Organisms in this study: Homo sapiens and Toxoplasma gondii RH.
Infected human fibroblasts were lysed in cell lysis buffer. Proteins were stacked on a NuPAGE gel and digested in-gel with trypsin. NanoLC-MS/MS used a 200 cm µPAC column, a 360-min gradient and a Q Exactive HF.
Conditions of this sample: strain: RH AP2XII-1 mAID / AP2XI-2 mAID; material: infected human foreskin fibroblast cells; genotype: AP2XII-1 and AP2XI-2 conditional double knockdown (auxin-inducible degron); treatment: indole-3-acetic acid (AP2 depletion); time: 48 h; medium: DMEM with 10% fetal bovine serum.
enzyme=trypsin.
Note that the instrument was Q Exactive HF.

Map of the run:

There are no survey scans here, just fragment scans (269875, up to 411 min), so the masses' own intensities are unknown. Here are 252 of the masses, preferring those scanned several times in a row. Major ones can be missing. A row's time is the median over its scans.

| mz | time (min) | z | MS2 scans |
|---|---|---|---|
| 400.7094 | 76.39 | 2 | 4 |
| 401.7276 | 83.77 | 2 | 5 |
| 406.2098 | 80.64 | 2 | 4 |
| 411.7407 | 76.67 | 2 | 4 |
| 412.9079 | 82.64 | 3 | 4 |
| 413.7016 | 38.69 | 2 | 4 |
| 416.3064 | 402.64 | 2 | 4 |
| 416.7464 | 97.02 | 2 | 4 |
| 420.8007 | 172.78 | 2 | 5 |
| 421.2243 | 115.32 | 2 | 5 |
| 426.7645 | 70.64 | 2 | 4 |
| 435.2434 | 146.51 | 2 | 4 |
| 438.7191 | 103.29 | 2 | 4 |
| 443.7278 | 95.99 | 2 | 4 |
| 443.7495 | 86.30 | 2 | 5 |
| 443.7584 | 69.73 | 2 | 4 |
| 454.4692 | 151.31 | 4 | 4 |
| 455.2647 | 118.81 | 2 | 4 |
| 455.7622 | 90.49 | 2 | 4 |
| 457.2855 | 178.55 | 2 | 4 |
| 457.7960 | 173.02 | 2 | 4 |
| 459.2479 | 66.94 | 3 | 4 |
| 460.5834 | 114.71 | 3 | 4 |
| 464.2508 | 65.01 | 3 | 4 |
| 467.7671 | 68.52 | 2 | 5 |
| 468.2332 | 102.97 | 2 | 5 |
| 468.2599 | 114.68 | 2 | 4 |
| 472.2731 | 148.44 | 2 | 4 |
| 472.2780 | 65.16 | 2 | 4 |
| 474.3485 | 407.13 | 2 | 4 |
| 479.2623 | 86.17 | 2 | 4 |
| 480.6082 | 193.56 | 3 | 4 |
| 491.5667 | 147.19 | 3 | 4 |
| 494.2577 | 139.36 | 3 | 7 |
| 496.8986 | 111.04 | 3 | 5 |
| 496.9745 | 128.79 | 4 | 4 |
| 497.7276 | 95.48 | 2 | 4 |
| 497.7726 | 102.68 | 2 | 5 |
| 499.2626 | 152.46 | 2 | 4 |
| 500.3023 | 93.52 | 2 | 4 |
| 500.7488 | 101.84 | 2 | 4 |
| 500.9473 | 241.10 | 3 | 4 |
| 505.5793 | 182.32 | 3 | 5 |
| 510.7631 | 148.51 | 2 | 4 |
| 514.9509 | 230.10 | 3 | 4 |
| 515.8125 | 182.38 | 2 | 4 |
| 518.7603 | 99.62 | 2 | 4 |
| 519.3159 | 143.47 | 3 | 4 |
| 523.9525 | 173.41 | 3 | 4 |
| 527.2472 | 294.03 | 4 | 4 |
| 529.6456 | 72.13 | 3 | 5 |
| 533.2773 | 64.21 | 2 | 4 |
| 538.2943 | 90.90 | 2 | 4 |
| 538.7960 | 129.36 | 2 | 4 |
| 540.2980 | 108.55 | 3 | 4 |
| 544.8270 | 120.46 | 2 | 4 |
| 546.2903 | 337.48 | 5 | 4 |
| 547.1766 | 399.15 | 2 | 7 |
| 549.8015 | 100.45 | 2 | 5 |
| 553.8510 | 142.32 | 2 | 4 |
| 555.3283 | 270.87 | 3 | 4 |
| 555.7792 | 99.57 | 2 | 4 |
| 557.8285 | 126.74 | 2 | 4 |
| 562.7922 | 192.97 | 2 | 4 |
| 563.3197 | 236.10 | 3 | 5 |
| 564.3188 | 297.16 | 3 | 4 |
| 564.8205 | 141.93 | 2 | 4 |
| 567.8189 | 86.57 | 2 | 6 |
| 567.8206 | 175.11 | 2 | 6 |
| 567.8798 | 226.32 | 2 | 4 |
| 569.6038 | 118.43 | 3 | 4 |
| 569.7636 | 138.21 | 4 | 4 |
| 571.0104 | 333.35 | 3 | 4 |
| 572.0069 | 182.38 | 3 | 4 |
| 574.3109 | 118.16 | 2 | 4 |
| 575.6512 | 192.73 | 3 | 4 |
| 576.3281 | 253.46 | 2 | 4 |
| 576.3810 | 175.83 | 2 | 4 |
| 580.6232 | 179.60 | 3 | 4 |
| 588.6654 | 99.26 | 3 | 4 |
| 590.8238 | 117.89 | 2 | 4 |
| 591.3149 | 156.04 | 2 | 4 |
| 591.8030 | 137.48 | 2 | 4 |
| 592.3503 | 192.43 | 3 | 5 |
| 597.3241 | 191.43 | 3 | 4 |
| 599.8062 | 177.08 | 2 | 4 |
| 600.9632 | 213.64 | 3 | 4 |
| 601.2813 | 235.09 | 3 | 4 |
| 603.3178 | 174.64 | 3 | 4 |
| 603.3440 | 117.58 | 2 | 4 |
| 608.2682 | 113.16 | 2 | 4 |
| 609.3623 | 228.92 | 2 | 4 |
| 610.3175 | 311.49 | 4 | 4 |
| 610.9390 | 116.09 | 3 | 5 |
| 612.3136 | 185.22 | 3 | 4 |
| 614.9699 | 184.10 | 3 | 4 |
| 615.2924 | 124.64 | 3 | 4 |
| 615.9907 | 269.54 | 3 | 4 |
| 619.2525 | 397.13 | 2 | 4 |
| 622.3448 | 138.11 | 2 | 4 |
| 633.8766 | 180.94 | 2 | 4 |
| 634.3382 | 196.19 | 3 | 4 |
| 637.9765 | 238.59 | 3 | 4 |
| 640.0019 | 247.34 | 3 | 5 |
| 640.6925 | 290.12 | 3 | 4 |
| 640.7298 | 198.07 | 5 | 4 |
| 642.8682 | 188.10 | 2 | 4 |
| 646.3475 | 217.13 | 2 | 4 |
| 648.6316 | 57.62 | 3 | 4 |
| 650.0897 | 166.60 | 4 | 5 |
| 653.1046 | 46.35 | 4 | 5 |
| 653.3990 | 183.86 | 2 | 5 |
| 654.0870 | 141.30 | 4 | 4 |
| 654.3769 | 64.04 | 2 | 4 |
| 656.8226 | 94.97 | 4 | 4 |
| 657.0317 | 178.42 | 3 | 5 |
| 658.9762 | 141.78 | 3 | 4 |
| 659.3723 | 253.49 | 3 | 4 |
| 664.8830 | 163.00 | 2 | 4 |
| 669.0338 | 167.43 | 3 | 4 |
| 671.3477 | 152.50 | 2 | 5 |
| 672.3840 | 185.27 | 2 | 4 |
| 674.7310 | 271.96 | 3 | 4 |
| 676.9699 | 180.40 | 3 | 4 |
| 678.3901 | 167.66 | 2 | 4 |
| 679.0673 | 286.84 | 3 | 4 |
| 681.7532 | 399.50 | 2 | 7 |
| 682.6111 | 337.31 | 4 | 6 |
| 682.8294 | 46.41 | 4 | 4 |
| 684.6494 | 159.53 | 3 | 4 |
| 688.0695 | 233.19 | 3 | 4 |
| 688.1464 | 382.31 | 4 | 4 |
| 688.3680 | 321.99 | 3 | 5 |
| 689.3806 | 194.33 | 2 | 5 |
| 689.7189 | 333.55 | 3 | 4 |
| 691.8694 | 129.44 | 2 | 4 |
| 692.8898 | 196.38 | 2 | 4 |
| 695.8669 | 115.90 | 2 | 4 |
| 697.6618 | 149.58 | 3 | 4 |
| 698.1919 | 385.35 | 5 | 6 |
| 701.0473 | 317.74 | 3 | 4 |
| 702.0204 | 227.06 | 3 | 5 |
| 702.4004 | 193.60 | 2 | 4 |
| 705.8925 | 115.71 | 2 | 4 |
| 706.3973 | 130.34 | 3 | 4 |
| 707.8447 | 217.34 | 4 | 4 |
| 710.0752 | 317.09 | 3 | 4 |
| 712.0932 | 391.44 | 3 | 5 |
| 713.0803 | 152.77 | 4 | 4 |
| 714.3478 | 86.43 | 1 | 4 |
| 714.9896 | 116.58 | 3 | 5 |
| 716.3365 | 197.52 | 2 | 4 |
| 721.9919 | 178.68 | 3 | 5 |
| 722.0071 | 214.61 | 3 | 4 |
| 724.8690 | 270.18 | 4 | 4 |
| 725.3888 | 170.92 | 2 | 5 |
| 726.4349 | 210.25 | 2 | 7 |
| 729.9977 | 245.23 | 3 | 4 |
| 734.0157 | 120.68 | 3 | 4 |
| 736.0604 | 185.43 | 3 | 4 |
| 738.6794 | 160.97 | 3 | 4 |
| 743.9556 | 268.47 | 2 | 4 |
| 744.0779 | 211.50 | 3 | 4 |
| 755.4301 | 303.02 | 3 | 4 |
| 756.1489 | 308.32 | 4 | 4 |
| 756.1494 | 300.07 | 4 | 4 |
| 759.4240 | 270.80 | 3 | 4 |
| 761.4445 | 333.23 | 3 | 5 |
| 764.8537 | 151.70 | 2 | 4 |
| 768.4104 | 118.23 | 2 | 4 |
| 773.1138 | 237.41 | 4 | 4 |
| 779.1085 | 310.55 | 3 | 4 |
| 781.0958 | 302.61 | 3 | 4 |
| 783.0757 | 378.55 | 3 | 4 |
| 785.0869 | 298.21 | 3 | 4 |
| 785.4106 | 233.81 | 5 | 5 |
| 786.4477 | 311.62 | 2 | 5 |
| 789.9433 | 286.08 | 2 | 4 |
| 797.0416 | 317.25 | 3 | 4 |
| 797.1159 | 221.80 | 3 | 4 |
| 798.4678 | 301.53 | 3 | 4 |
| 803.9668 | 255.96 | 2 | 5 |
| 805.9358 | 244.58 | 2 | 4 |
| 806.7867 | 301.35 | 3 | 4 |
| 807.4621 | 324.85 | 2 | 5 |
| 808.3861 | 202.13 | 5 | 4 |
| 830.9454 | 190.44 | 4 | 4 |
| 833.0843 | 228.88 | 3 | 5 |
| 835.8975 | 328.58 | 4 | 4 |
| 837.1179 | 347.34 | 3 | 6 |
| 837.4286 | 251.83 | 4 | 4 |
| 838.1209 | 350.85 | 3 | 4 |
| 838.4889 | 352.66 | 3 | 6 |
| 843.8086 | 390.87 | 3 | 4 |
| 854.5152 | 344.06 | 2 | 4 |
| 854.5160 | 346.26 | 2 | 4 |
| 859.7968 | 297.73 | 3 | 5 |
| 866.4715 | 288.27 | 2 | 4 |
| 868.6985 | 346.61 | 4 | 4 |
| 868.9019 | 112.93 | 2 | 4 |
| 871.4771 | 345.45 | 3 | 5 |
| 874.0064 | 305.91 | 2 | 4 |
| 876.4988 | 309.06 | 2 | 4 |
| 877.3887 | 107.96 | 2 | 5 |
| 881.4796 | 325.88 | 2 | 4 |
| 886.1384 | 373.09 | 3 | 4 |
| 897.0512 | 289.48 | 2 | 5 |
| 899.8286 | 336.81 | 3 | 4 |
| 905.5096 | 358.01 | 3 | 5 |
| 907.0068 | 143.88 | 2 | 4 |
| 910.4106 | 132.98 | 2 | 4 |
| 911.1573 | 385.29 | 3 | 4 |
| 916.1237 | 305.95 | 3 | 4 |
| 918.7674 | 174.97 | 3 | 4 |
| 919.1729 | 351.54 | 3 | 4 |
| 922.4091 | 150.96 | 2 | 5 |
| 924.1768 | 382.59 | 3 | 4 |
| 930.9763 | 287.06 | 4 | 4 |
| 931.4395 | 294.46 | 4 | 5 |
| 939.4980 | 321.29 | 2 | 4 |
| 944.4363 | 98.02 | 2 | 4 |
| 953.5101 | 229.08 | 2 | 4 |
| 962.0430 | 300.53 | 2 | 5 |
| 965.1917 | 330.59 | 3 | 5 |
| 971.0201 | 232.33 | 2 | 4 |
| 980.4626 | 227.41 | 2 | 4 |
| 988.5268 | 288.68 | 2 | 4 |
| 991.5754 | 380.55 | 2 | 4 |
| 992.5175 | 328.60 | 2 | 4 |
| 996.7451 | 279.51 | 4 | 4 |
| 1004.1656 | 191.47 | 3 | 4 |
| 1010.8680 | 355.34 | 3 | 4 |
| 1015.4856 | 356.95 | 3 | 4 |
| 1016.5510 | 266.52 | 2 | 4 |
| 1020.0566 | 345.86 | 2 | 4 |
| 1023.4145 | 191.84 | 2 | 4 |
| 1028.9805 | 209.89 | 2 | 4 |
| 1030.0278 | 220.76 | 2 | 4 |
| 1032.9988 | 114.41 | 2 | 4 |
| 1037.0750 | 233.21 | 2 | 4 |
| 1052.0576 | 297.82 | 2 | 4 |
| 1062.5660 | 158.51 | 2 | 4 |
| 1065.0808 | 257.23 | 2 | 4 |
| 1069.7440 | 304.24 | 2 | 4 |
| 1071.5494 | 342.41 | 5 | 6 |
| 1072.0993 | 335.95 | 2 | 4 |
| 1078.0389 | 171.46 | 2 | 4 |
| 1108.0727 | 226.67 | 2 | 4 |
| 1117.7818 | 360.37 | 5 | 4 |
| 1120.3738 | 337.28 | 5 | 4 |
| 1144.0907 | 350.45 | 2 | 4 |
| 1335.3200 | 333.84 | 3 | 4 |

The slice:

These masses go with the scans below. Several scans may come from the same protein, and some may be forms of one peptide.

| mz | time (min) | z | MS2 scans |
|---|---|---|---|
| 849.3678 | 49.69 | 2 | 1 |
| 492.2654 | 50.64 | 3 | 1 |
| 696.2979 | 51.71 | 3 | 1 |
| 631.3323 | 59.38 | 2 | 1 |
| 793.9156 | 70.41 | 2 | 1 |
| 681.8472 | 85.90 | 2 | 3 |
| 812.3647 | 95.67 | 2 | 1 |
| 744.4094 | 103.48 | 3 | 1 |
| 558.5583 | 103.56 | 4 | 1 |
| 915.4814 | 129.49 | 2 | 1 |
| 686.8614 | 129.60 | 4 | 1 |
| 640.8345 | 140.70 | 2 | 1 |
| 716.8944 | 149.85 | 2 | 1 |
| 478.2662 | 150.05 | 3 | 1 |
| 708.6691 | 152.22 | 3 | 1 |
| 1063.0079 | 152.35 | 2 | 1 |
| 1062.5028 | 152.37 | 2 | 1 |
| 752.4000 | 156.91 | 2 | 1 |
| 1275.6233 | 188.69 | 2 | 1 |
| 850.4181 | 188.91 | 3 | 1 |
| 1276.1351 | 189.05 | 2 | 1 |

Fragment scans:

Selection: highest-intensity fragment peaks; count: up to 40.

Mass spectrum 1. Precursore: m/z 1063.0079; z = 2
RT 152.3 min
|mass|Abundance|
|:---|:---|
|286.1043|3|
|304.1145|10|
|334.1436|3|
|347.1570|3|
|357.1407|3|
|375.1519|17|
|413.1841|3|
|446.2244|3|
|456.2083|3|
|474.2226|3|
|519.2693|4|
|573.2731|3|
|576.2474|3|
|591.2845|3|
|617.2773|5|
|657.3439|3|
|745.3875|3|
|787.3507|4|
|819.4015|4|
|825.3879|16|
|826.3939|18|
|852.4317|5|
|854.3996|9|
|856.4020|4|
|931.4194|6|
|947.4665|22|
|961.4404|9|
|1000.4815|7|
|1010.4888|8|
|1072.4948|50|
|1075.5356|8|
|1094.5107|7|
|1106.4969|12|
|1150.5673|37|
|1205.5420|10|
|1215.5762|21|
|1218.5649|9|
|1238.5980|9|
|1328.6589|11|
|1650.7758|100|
Call: STDAVPEWYKEQVEEWK selected as M+1
Probability: 0.90
Other contenders: n/a
Source protein: GYF domain-containing protein (BN1205_105560, B9QRA2, Toxoplasma gondii)
Fragment annotation:
  591.28 y4
  1075.54 y8
  1238.60 y9 +Y
  1650.78 y12 +PEW
  304.11 b3 +STD
  375.15 b4 +A
  474.22 b5 +V
  573.27 y4-H2O
  1010.49 y16-NH3^2
  286.10 b3-H2O
  357.14 b4-H2O
  456.21 b5-H2O
  347.16 a4
  446.22 a5
  413.18 int PEW
  576.25 int PEWY

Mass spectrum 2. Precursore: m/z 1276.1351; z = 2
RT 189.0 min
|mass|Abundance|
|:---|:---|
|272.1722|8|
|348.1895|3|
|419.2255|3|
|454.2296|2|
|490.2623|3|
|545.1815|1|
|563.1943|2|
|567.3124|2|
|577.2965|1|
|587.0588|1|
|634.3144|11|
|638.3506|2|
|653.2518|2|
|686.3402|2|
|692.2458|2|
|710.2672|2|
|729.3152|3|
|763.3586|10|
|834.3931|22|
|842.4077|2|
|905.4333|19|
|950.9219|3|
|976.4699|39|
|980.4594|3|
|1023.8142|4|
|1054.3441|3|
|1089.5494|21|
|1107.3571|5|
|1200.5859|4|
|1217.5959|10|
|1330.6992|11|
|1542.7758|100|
Call: LALSSDGSEFPDLQIAAAEGSAAGGSK selected as M+2
Probability: 0.99
Other contenders: n/a
Source protein: GYF domain-containing protein (BN1205_105560, B9QRA2, Toxoplasma gondii)
Fragment annotation:
  348.19 y4
  419.23 y5 +A
  490.26 y6 +A
  577.30 y7 +S
  634.31 y8 +G
  763.36 y9 +E
  834.39 y10 +A
  905.43 y11 +A
  976.47 y12 +A
  1089.55 y13 +I
  1330.70 y15 +LQ
  1542.78 y17 +PD
  1200.59 y14-NH3
  454.23 int PDLQ
  567.31 int PDLQI
  638.35 int PDLQIA

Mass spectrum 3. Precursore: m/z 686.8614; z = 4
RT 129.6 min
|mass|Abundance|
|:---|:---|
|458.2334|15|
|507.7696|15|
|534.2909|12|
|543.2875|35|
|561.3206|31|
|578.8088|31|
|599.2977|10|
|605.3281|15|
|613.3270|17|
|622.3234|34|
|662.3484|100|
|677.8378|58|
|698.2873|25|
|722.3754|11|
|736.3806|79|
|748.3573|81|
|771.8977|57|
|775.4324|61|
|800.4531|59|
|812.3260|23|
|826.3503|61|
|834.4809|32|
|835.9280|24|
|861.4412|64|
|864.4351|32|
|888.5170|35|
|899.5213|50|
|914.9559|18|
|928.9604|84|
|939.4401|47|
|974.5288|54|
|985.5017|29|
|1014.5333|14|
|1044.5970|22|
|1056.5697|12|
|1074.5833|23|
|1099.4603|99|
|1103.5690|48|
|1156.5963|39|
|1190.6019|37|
Call: HRPVAPPC[+57.0215]VAASEVAQGEILGATGGATK
Probability: 0.99
Other contenders: n/a
Source protein: GYF domain-containing protein (BN1205_105560, B9QRA2, Toxoplasma gondii)
Fragment annotation:
  534.29 y6
  605.33 y7 +A
  662.35 y8 +G
  775.43 y9 +L
  888.52 y10 +I
  1074.58 y12 +GE
  458.23 b8^2
  1014.53 b9 +V
  507.77 b9^2
  543.29 b10^2 +A
  578.81 b11^2 +A
  622.32 b12^2 +S
  736.38 b14^2 +EV
  771.90 b15^2 +A
  835.93 b16^2 +Q
  864.44 b17^2 +G
  928.96 b18^2 +E
  985.50 b19^2 +I
  1056.57 y12-H2O
  677.84 b13-H2O^2

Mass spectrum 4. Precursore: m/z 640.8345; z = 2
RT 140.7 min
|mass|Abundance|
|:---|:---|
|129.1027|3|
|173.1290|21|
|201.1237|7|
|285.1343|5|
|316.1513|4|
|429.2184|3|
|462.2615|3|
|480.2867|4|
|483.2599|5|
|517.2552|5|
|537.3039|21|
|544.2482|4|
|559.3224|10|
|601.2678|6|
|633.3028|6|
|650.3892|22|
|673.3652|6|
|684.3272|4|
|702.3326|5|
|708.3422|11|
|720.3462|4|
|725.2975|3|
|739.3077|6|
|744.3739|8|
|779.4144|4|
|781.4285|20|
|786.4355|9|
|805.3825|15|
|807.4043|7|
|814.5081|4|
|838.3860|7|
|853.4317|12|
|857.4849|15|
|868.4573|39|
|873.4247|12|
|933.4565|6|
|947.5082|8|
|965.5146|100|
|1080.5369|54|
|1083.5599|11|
Call: TVDPSMLGFSVK
Probability: 0.99
Other contenders: n/a
Source protein: GYF domain-containing protein (BN1205_105560, B9QRA2, Toxoplasma gondii)
Fragment annotation:
  480.29 y4
  537.30 y5 +G
  650.39 y6 +L
  781.43 y7 +M
  868.46 y8 +S
  965.51 y9 +P
  483.26 y9^2
  1080.54 y10 +D
  201.12 b2 +TV
  316.15 b3 +D
  129.10 y1-H2O
  947.51 y9-H2O
  173.13 a2
  429.22 int PSML
  633.30 int PSMLGF

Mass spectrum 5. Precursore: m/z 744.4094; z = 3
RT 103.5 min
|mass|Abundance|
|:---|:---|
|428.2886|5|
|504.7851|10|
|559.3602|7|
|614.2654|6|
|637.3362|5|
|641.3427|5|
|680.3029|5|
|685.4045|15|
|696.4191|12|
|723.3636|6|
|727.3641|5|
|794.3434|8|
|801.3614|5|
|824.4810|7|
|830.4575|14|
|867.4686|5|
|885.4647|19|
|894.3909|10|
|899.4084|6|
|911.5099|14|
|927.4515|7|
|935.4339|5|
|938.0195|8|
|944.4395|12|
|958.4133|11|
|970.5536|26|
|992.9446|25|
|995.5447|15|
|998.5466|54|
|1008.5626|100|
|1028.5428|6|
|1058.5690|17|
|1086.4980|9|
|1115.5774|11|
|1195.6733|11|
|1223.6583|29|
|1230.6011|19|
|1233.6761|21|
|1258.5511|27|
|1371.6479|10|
Call: LQDQRPFLPQPSQHLLASR
Probability: 0.99
Other contenders: n/a
Source protein: GYF domain-containing protein (BN1205_105560, B9QRA2, Toxoplasma gondii)
Fragment annotation:
  559.36 y5
  696.42 y6 +H
  824.48 y7 +Q
  911.51 y8 +S
  1008.56 y9 +P
  504.79 y9^2
  1233.68 y11 +PQ
  938.02 y16^2
  995.54 y17^2 +D
  641.34 b5
  885.46 b7 +PF
  998.55 b8 +L
  1223.66 b10 +PQ
  970.55 a8

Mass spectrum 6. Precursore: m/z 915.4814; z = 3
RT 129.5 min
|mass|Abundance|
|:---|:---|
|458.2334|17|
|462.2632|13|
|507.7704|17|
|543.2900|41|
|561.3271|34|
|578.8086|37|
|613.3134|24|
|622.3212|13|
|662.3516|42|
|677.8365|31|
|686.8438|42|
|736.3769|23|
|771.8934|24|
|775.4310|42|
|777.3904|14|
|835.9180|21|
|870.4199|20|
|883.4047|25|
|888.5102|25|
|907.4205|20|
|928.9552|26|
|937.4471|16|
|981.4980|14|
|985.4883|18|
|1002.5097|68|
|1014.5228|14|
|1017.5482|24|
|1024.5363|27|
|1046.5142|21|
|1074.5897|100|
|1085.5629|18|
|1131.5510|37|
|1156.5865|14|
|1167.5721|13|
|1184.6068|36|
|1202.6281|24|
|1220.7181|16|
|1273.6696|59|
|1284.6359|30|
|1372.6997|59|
Same neutral mass as scan 3, in a different charge state and at about the same time. Recurring here: scan 3's b15^2, b16^2, b18^2, b19^2, y8, y9, y10 and y12.
Call: HRPVAPPC[+57.0215]VAASEVAQGEILGATGGATK
Probability: 0.99
Other contenders: n/a
Source protein: GYF domain-containing protein (BN1205_105560, B9QRA2, Toxoplasma gondii)
Fragment annotation:
  662.35 y8
  775.43 y9 +L
  888.51 y10 +I
  1017.55 y11 +E
  1074.59 y12 +G
  1202.63 y13 +Q
  1273.67 y14 +A
  561.33 b5
  458.23 b8^2 +PPC[+57.0215]
  1014.52 b9 +V
  507.77 b9^2
  1085.56 b10 +A
  543.29 b10^2
  1156.59 b11 +A
  578.81 b11^2
  622.32 b12^2 +S
  1372.70 b13 +E
  686.84 b13^2
  736.38 b14^2 +V
  771.89 b15^2 +A
  835.92 b16^2 +Q
  928.96 b18^2 +GE
  985.49 b19^2 +I
  1184.61 y13-H2O
  613.31 b12-H2O^2
  677.84 b13-H2O^2

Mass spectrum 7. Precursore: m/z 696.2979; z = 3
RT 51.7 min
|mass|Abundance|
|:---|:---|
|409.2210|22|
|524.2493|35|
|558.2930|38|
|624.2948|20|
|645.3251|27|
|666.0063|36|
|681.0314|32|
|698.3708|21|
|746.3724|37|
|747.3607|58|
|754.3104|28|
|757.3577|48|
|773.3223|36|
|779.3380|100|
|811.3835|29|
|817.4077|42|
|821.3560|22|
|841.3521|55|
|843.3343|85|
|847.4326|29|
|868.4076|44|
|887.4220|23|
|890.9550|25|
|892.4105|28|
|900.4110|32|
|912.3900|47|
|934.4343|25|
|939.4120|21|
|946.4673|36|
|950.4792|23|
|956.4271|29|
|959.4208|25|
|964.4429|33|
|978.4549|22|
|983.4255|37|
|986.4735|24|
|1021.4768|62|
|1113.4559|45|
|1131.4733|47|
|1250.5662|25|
Call: DGDNQSRPSSSLM[+15.9949]GDDFSR
Probability: 0.90
Other contenders: n/a
Source protein: GYF domain-containing protein (BN1205_105560, B9QRA2, Toxoplasma gondii)
Fragment annotation:
  409.22 y3 +FSR
  524.25 y4 +D
  843.33 y7 +M[+15.9949]GD
  956.43 y8 +L
  900.41 y16^2
  773.32 b7
  1131.47 b11
  779.34 y7-CH4SO
  1250.57 y12-CH4SO
  868.41 y16-CH4SO^2
  1113.46 b11-H2O

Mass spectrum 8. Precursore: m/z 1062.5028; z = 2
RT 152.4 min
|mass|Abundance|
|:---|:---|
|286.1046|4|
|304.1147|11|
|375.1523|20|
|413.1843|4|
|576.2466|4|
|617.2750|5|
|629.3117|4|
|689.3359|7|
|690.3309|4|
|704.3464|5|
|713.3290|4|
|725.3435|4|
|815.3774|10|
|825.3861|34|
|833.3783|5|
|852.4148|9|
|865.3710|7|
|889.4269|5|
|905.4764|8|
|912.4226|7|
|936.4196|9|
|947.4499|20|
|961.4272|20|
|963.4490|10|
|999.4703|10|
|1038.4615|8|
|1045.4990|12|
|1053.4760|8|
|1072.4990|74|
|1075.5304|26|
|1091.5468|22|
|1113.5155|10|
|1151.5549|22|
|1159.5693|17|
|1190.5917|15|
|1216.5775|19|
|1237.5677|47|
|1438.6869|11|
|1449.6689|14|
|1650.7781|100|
Call: STDAVPEWYKEQVEEWK
Probability: 0.90
Other contenders: n/a
Source protein: GYF domain-containing protein (BN1205_105560, B9QRA2, Toxoplasma gondii)
Fragment annotation:
  947.45 y7
  1650.78 y12
  304.11 b3 +STD
  375.15 b4 +A
  286.10 b3-H2O
  413.18 int PEW
  576.25 int PEWY
  704.35 int PEWYK

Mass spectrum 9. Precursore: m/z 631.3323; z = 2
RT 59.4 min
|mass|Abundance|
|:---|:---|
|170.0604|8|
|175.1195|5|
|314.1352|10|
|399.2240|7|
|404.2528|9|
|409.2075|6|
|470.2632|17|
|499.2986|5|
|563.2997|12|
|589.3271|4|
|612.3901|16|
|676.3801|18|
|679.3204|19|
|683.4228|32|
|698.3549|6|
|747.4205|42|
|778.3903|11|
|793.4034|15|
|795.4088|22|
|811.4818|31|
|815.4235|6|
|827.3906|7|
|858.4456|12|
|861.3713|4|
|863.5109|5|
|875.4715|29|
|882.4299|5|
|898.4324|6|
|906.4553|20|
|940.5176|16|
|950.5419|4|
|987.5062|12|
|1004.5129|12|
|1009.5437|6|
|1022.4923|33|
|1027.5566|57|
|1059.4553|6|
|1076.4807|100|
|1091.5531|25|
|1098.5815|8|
Call: VASEQALM[+15.9949]QLR
Probability: 0.99
Other contenders: n/a
Source protein: GYF domain-containing protein (BN1205_105560, B9QRA2, Toxoplasma gondii)
Fragment annotation:
  175.12 y1 +R
  563.30 y4 +M[+15.9949]QL
  676.38 y5 +L
  747.42 y6 +A
  875.47 y7 +Q
  1004.51 y8 +E
  1091.55 y9 +S
  499.30 y4-CH4SO
  683.42 y6-CH4SO
  811.48 y7-CH4SO
  858.45 y7-NH3
  940.52 y8-CH4SO
  987.51 y8-NH3
  1027.56 y9-CH4SO

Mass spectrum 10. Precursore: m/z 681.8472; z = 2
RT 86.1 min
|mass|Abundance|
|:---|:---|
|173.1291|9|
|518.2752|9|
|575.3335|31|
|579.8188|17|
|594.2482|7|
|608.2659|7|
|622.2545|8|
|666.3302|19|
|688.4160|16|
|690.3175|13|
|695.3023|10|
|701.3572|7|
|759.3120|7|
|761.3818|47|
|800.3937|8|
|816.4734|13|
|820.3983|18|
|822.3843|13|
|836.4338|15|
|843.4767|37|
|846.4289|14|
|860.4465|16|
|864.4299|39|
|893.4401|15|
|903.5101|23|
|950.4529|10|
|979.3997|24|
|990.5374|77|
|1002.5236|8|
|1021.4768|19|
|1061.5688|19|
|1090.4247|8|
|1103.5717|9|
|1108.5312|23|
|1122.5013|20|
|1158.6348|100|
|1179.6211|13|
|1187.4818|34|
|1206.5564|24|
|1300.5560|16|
Call: GM[+15.9949]PASSQLPGVFR
Probability: 0.99
Other contenders: n/a
Source protein: GYF domain-containing protein (BN1205_105560, B9QRA2, Toxoplasma gondii)
Fragment annotation:
  575.33 y5
  688.42 y6 +L
  816.47 y7 +Q
  903.51 y8 +S
  990.54 y9 +S
  1061.57 y10 +A
  1158.63 y11 +P
  579.82 y11^2

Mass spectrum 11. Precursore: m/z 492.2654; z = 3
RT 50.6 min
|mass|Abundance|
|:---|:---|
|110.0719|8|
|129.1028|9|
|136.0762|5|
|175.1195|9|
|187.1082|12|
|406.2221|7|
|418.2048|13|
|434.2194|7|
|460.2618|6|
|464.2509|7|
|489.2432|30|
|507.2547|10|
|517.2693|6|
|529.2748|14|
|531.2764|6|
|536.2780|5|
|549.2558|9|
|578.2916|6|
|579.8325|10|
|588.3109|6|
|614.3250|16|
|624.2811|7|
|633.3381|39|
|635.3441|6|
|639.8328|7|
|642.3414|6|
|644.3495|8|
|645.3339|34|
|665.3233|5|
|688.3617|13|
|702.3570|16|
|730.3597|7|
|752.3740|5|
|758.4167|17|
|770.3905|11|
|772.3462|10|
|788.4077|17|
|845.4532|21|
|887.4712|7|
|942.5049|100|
Call: VPAQHPSLGVAGGER
Probability: 0.99
Other contenders: n/a
Source protein: GYF domain-containing protein (BN1205_105560, B9QRA2, Toxoplasma gondii)
Fragment annotation:
  175.12 y1 +R
  418.20 y4 +GGE
  489.24 y5 +A
  588.31 y6 +V
  645.33 y7 +G
  758.42 y8 +L
  845.45 y9 +S
  942.50 y10 +P
  639.83 y13^2 +AQH
  688.36 y14^2 +P
  887.47 b9
  531.28 y11-H2O^2
  434.22 int PAQH
  110.07 imm. H

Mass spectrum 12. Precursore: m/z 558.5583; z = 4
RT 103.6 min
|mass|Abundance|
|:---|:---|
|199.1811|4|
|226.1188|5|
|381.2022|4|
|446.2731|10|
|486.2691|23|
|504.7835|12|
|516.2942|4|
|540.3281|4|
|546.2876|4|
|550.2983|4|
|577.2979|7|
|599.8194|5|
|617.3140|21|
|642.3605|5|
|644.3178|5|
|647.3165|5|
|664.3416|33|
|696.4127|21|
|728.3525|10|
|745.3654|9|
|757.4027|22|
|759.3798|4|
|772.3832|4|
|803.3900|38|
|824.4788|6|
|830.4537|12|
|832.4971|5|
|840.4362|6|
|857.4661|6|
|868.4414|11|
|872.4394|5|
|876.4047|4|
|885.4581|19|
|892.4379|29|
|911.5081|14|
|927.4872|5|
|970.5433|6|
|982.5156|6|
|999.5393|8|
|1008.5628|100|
The same neutral mass as scan 5, at another charge and at about the same time. Recurring here: that scan's b7, y6, y7, y8, y9 and y9^2.
Call: LQDQRPFLPQPSQHLLASR
Probability: 0.90
Other contenders: n/a
Source protein: GYF domain-containing protein (BN1205_105560, B9QRA2, Toxoplasma gondii)
Fragment annotation:
  446.27 y4
  696.41 y6 +HL
  824.48 y7 +Q
  911.51 y8 +S
  1008.56 y9 +P
  504.78 y9^2
  885.46 b7
  868.44 b7-NH3
  857.47 a7
  486.27 int FLPQ

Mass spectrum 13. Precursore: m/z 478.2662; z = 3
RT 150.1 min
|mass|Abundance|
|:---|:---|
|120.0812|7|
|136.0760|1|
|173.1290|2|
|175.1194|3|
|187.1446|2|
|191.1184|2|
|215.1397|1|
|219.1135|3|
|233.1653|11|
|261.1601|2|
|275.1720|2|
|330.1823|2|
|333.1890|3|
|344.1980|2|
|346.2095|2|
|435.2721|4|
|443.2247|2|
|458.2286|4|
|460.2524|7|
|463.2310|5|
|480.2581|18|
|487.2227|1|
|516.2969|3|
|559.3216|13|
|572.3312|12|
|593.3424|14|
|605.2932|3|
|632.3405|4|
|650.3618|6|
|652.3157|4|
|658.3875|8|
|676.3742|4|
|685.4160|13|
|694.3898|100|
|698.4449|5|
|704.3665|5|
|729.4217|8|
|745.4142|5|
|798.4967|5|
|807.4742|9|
Call: SLQEFVAVVNAQK
Probability: 0.99
Other contenders: n/a
Source protein: GYF domain-containing protein (BN1205_105560, B9QRA2, Toxoplasma gondii)
Fragment annotation:
  275.17 y2 +QK
  346.21 y3 +A
  460.25 y4 +N
  559.32 y5 +V
  658.39 y6 +V
  729.42 y7 +A
  458.23 b4
  605.29 b5 +F
  704.37 b6 +V
  443.22 y4-NH3
  173.13 a2
  120.08 imm. F
Likely co-fragmented peptide: FITIFGTR (2+, m/z 477.78): y1 175.12, b2 261.16, y3 333.19, y4 480.26, y5 593.34, y6 694.39, y7 807.47

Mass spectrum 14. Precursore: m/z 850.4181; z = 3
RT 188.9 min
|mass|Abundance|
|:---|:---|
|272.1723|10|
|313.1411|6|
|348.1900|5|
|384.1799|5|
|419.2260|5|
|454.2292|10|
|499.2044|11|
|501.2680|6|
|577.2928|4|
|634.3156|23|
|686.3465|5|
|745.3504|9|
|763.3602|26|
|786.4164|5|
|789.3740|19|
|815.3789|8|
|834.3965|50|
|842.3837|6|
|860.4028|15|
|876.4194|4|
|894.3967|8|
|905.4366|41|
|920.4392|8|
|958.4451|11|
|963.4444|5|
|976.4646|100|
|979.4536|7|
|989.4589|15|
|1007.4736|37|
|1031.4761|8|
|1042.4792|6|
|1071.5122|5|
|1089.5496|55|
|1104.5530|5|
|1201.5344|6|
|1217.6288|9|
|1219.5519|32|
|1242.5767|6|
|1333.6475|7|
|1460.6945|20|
Call: LALSSDGSEFPDLQIAAAEGSAAGGSK
Probability: 0.99
Other contenders: n/a
Source protein: GYF domain-containing protein (BN1205_105560, B9QRA2, Toxoplasma gondii)
Fragment annotation:
  348.19 y4
  419.23 y5 +A
  577.29 y7 +SA
  634.32 y8 +G
  763.36 y9 +E
  834.40 y10 +A
  905.44 y11 +A
  976.46 y12 +A
  1089.55 y13 +I
  1217.63 y14 +Q
  860.40 b9
  1007.47 b10 +F
  1219.55 b12 +PD
  1460.69 b14 +LQ
  745.35 y9-H2O
  842.38 b9-H2O
  989.46 b10-H2O
  1201.53 b12-H2O
  454.23 int PDLQ

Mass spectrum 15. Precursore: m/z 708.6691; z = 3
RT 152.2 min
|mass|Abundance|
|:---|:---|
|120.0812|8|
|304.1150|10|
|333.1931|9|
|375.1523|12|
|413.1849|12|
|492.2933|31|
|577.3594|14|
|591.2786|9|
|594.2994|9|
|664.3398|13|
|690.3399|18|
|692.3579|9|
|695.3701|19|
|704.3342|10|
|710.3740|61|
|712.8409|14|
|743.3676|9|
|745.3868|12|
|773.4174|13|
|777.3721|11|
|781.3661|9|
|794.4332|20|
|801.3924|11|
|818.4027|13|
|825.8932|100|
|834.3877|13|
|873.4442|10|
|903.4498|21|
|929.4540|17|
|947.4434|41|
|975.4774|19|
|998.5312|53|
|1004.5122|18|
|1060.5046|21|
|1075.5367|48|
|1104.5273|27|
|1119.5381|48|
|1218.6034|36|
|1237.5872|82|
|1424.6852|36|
The same neutral mass as scan 8, in a different charge state and at about the same time. The peaks in common include that scan's b3, b4 and y7.
Call: STDAVPEWYKEQVEEWK
Probability: 0.99
Other contenders: n/a
Source protein: GYF domain-containing protein (BN1205_105560, B9QRA2, Toxoplasma gondii)
Fragment annotation:
  333.19 y2 +WK
  591.28 y4 +EE
  690.34 y5 +V
  818.40 y6 +Q
  947.44 y7 +E
  1075.54 y8 +K
  1424.69 y10 +WY
  712.84 y10^2
  777.37 y11^2 +E
  825.89 y12^2 +P
  304.12 b3 +STD
  375.15 b4 +A
  801.39 y6-NH3
  929.45 y7-H2O
  704.33 y10-NH3^2
  413.18 int PEW

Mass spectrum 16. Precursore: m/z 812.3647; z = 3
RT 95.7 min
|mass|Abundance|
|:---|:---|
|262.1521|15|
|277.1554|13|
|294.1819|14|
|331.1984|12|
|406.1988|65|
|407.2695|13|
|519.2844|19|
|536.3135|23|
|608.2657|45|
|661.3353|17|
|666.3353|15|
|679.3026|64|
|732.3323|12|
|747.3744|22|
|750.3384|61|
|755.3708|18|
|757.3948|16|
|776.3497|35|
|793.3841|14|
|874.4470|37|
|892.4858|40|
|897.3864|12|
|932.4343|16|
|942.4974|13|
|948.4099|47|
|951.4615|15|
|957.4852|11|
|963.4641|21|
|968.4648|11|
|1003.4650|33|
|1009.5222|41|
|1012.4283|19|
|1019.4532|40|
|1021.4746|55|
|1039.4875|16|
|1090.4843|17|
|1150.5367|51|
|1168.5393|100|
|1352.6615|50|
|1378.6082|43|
Call: EAELSHPGEAFLAADM[+15.9949]AASSGDSR
Probability: 0.90
Other contenders: n/a
Source protein: GYF domain-containing protein (BN1205_105560, B9QRA2, Toxoplasma gondii)
Fragment annotation:
  262.15 y2 +SR
  608.27 y6
  679.30 y7 +A
  750.34 y8 +A
  897.39 y9 +M[+15.9949]
  1021.47 b10
  1168.54 b11 +F
  1352.66 b13 +LA
  732.33 y8-H2O
  948.41 y10-CH4SO
  1019.45 y11-CH4SO
  1090.48 y12-CH4SO
  932.43 b9-H2O
  1003.47 b10-H2O
  1150.54 b11-H2O

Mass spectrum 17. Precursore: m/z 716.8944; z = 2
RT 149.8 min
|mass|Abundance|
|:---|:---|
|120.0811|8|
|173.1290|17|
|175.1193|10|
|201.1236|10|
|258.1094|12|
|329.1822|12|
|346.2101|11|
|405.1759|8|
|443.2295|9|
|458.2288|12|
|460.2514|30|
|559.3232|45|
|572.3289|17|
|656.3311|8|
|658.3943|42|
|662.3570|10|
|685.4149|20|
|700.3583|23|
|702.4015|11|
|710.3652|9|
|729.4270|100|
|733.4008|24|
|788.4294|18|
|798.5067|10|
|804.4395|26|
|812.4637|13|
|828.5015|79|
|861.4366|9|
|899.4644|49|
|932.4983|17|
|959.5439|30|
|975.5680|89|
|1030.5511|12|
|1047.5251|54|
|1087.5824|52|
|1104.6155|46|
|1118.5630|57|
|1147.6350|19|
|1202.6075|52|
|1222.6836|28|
Same neutral mass as scan 13, in a different charge state and at about the same time. Recurring here: that scan's b4, y3, y4, y5, y6 and y7.
Call: SLQEFVAVVNAQK
Probability: 0.99
Other contenders: n/a
Source protein: GYF domain-containing protein (BN1205_105560, B9QRA2, Toxoplasma gondii)
Fragment annotation:
  346.21 y3 +AQK
  460.25 y4 +N
  559.32 y5 +V
  658.39 y6 +V
  729.43 y7 +A
  828.50 y8 +V
  975.57 y9 +F
  1104.62 y10 +E
  201.12 b2 +SL
  329.18 b3 +Q
  458.23 b4 +E
  1087.58 b10
  443.23 y4-NH3
  173.13 a2
  258.11 int QE
  405.18 int QEF
  120.08 imm. F

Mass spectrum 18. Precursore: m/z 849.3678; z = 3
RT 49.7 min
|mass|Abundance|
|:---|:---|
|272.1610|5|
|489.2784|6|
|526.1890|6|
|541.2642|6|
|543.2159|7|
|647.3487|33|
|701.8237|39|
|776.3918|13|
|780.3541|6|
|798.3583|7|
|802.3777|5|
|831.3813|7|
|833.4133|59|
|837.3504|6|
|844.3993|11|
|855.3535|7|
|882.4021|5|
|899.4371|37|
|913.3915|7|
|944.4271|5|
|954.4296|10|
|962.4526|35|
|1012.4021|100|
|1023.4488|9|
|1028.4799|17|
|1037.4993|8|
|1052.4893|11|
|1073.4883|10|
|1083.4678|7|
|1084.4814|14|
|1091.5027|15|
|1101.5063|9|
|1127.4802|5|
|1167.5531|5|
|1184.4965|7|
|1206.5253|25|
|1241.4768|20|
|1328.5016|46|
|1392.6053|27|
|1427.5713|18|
Call: DGAGNQPASGVEAGEDEEGEGTSGVAR
Probability: 0.90
Other contenders: n/a
Source protein: GYF domain-containing protein (BN1205_105560, B9QRA2, Toxoplasma gondii)
Fragment annotation:
  489.28 y5
  647.35 y7 +GT
  776.39 y8 +E
  833.41 y9 +G
  962.45 y10 +E
  1091.50 y11 +E
  1206.53 y12 +D
  543.22 b6
  855.35 b10
  954.43 b11 +V
  1083.47 b12 +E
  1073.49 y11-H2O
  526.19 b6-NH3
  837.35 b10-H2O
  541.26 int PASGVE

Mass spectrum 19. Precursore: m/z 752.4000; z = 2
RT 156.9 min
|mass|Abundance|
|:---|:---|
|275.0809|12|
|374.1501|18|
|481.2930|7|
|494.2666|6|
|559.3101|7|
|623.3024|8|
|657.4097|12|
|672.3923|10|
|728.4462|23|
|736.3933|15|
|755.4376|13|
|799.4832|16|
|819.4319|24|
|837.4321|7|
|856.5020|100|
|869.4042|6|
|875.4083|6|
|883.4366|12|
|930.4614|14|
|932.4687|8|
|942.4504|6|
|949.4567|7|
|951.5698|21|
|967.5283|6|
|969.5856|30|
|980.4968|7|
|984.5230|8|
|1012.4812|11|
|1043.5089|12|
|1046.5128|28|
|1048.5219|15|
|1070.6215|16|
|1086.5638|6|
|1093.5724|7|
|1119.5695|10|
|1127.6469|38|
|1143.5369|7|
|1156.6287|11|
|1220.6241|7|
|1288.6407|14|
Call: GMSTGTLGAAGALLGAR
Probability: 0.90
Other contenders: n/a
Source protein: GYF domain-containing protein (BN1205_105560, B9QRA2, Toxoplasma gondii)
Fragment annotation:
  657.41 y7
  728.45 y8 +A
  799.48 y9 +A
  856.50 y10 +G
  969.59 y11 +L
  1070.62 y12 +T
  1127.65 y13 +G

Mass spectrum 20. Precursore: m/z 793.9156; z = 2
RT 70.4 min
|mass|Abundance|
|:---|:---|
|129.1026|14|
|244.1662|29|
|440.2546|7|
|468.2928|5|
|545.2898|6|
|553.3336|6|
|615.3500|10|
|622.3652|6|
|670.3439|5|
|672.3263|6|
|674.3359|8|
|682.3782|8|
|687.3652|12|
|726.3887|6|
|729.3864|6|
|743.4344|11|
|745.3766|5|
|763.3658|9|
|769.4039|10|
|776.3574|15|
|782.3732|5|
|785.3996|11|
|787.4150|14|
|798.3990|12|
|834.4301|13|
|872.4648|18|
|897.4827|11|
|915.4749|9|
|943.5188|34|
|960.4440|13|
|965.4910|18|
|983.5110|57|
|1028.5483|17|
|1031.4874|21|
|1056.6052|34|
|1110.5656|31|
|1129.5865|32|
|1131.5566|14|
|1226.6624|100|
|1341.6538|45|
Call: not identified
Part of the spectrum fits: DDKPTLQLESVDPK (2+, m/z 792.91): y2 244.17, y5 545.29, b6 670.34, y6 674.34, y7 787.42, b7 798.40, y8 915.47, y11 1226.66, b12 1341.65

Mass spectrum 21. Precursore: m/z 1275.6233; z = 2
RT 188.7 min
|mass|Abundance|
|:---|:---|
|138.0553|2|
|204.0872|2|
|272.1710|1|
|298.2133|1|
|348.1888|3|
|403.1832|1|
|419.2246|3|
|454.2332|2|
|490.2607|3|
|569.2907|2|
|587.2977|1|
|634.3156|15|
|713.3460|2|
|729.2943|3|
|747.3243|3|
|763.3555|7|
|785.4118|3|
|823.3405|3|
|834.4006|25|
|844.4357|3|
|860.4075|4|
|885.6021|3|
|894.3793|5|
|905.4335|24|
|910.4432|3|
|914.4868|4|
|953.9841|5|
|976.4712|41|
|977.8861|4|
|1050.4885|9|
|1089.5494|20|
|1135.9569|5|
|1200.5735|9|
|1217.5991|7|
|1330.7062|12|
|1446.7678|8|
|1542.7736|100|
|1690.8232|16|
Call: LALSSDGSEFPDLQIAAAEGSAAGGSK selected as M+1
Probability: 0.99
Other contenders: n/a
Source protein: GYF domain-containing protein (BN1205_105560, B9QRA2, Toxoplasma gondii)
Fragment annotation:
  348.19 y4
  419.22 y5 +A
  490.26 y6 +A
  634.32 y8 +GS
  763.36 y9 +E
  834.40 y10 +A
  905.43 y11 +A
  976.47 y12 +A
  1089.55 y13 +I
  1217.60 y14 +Q
  1330.71 y15 +L
  1542.77 y17 +PD
  298.21 b3 +LAL
  587.30 b6 +SSD
  860.41 b9 +GSE
  1200.57 y14-NH3
  569.29 b6-H2O
  713.35 b8-H2O
  403.18 int LSSD
  454.23 int PDLQ

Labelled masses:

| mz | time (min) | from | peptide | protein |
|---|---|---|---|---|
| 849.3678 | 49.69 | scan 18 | DGAGNQPASGVEAGEDEEGEGTSGVAR | GYF domain-containing protein (B9QRA2) |
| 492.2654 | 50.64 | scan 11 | VPAQHPSLGVAGGER | GYF domain-containing protein (B9QRA2) |
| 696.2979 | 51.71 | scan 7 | DGDNQSRPSSSLM[+15.9949]GDDFSR | GYF domain-containing protein (B9QRA2) |
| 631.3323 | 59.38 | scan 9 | VASEQALM[+15.9949]QLR | GYF domain-containing protein (B9QRA2) |
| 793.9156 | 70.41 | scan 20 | unknown | - |
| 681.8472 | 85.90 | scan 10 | GM[+15.9949]PASSQLPGVFR | GYF domain-containing protein (B9QRA2) |
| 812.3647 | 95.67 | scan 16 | EAELSHPGEAFLAADM[+15.9949]AASSGDSR | GYF domain-containing protein (B9QRA2) |
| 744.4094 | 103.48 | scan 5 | LQDQRPFLPQPSQHLLASR | GYF domain-containing protein (B9QRA2) |
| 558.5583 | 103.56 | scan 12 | LQDQRPFLPQPSQHLLASR | GYF domain-containing protein (B9QRA2) |
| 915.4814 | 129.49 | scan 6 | HRPVAPPC[+57.0215]VAASEVAQGEILGATGGATK | GYF domain-containing protein (B9QRA2) |
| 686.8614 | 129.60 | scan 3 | HRPVAPPC[+57.0215]VAASEVAQGEILGATGGATK | GYF domain-containing protein (B9QRA2) |
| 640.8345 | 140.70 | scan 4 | TVDPSMLGFSVK | GYF domain-containing protein (B9QRA2) |
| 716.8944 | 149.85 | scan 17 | SLQEFVAVVNAQK | GYF domain-containing protein (B9QRA2) |
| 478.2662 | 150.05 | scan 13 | SLQEFVAVVNAQK | GYF domain-containing protein (B9QRA2) |
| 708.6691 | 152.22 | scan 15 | STDAVPEWYKEQVEEWK | GYF domain-containing protein (B9QRA2) |
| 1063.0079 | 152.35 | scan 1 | STDAVPEWYKEQVEEWK selected as M+1 | GYF domain-containing protein (B9QRA2) |
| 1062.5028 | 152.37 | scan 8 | STDAVPEWYKEQVEEWK | GYF domain-containing protein (B9QRA2) |
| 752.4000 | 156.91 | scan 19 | GMSTGTLGAAGALLGAR | GYF domain-containing protein (B9QRA2) |
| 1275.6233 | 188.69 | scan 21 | LALSSDGSEFPDLQIAAAEGSAAGGSK selected as M+1 | GYF domain-containing protein (B9QRA2) |
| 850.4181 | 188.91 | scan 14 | LALSSDGSEFPDLQIAAAEGSAAGGSK | GYF domain-containing protein (B9QRA2) |
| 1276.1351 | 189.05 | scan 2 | LALSSDGSEFPDLQIAAAEGSAAGGSK selected as M+2 | GYF domain-containing protein (B9QRA2) |

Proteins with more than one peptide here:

- Scans 1, 2, 3, 4, 5, 6, 7, 8, 9, 10, 11, 12, 13, 14, 15, 16, 17, 18, 19 and 21: 13 peptides of GYF domain-containing protein (BN1205_105560, B9QRA2, Toxoplasma gondii). These scans cover residues 845-890, 950-977, 1066-1089, 1222-1238, 1298-1325, 1335-1345, 1576-1594, 2030-2056, 2074-2086, 2174-2190 and 2306-2317 of its 2331 residues.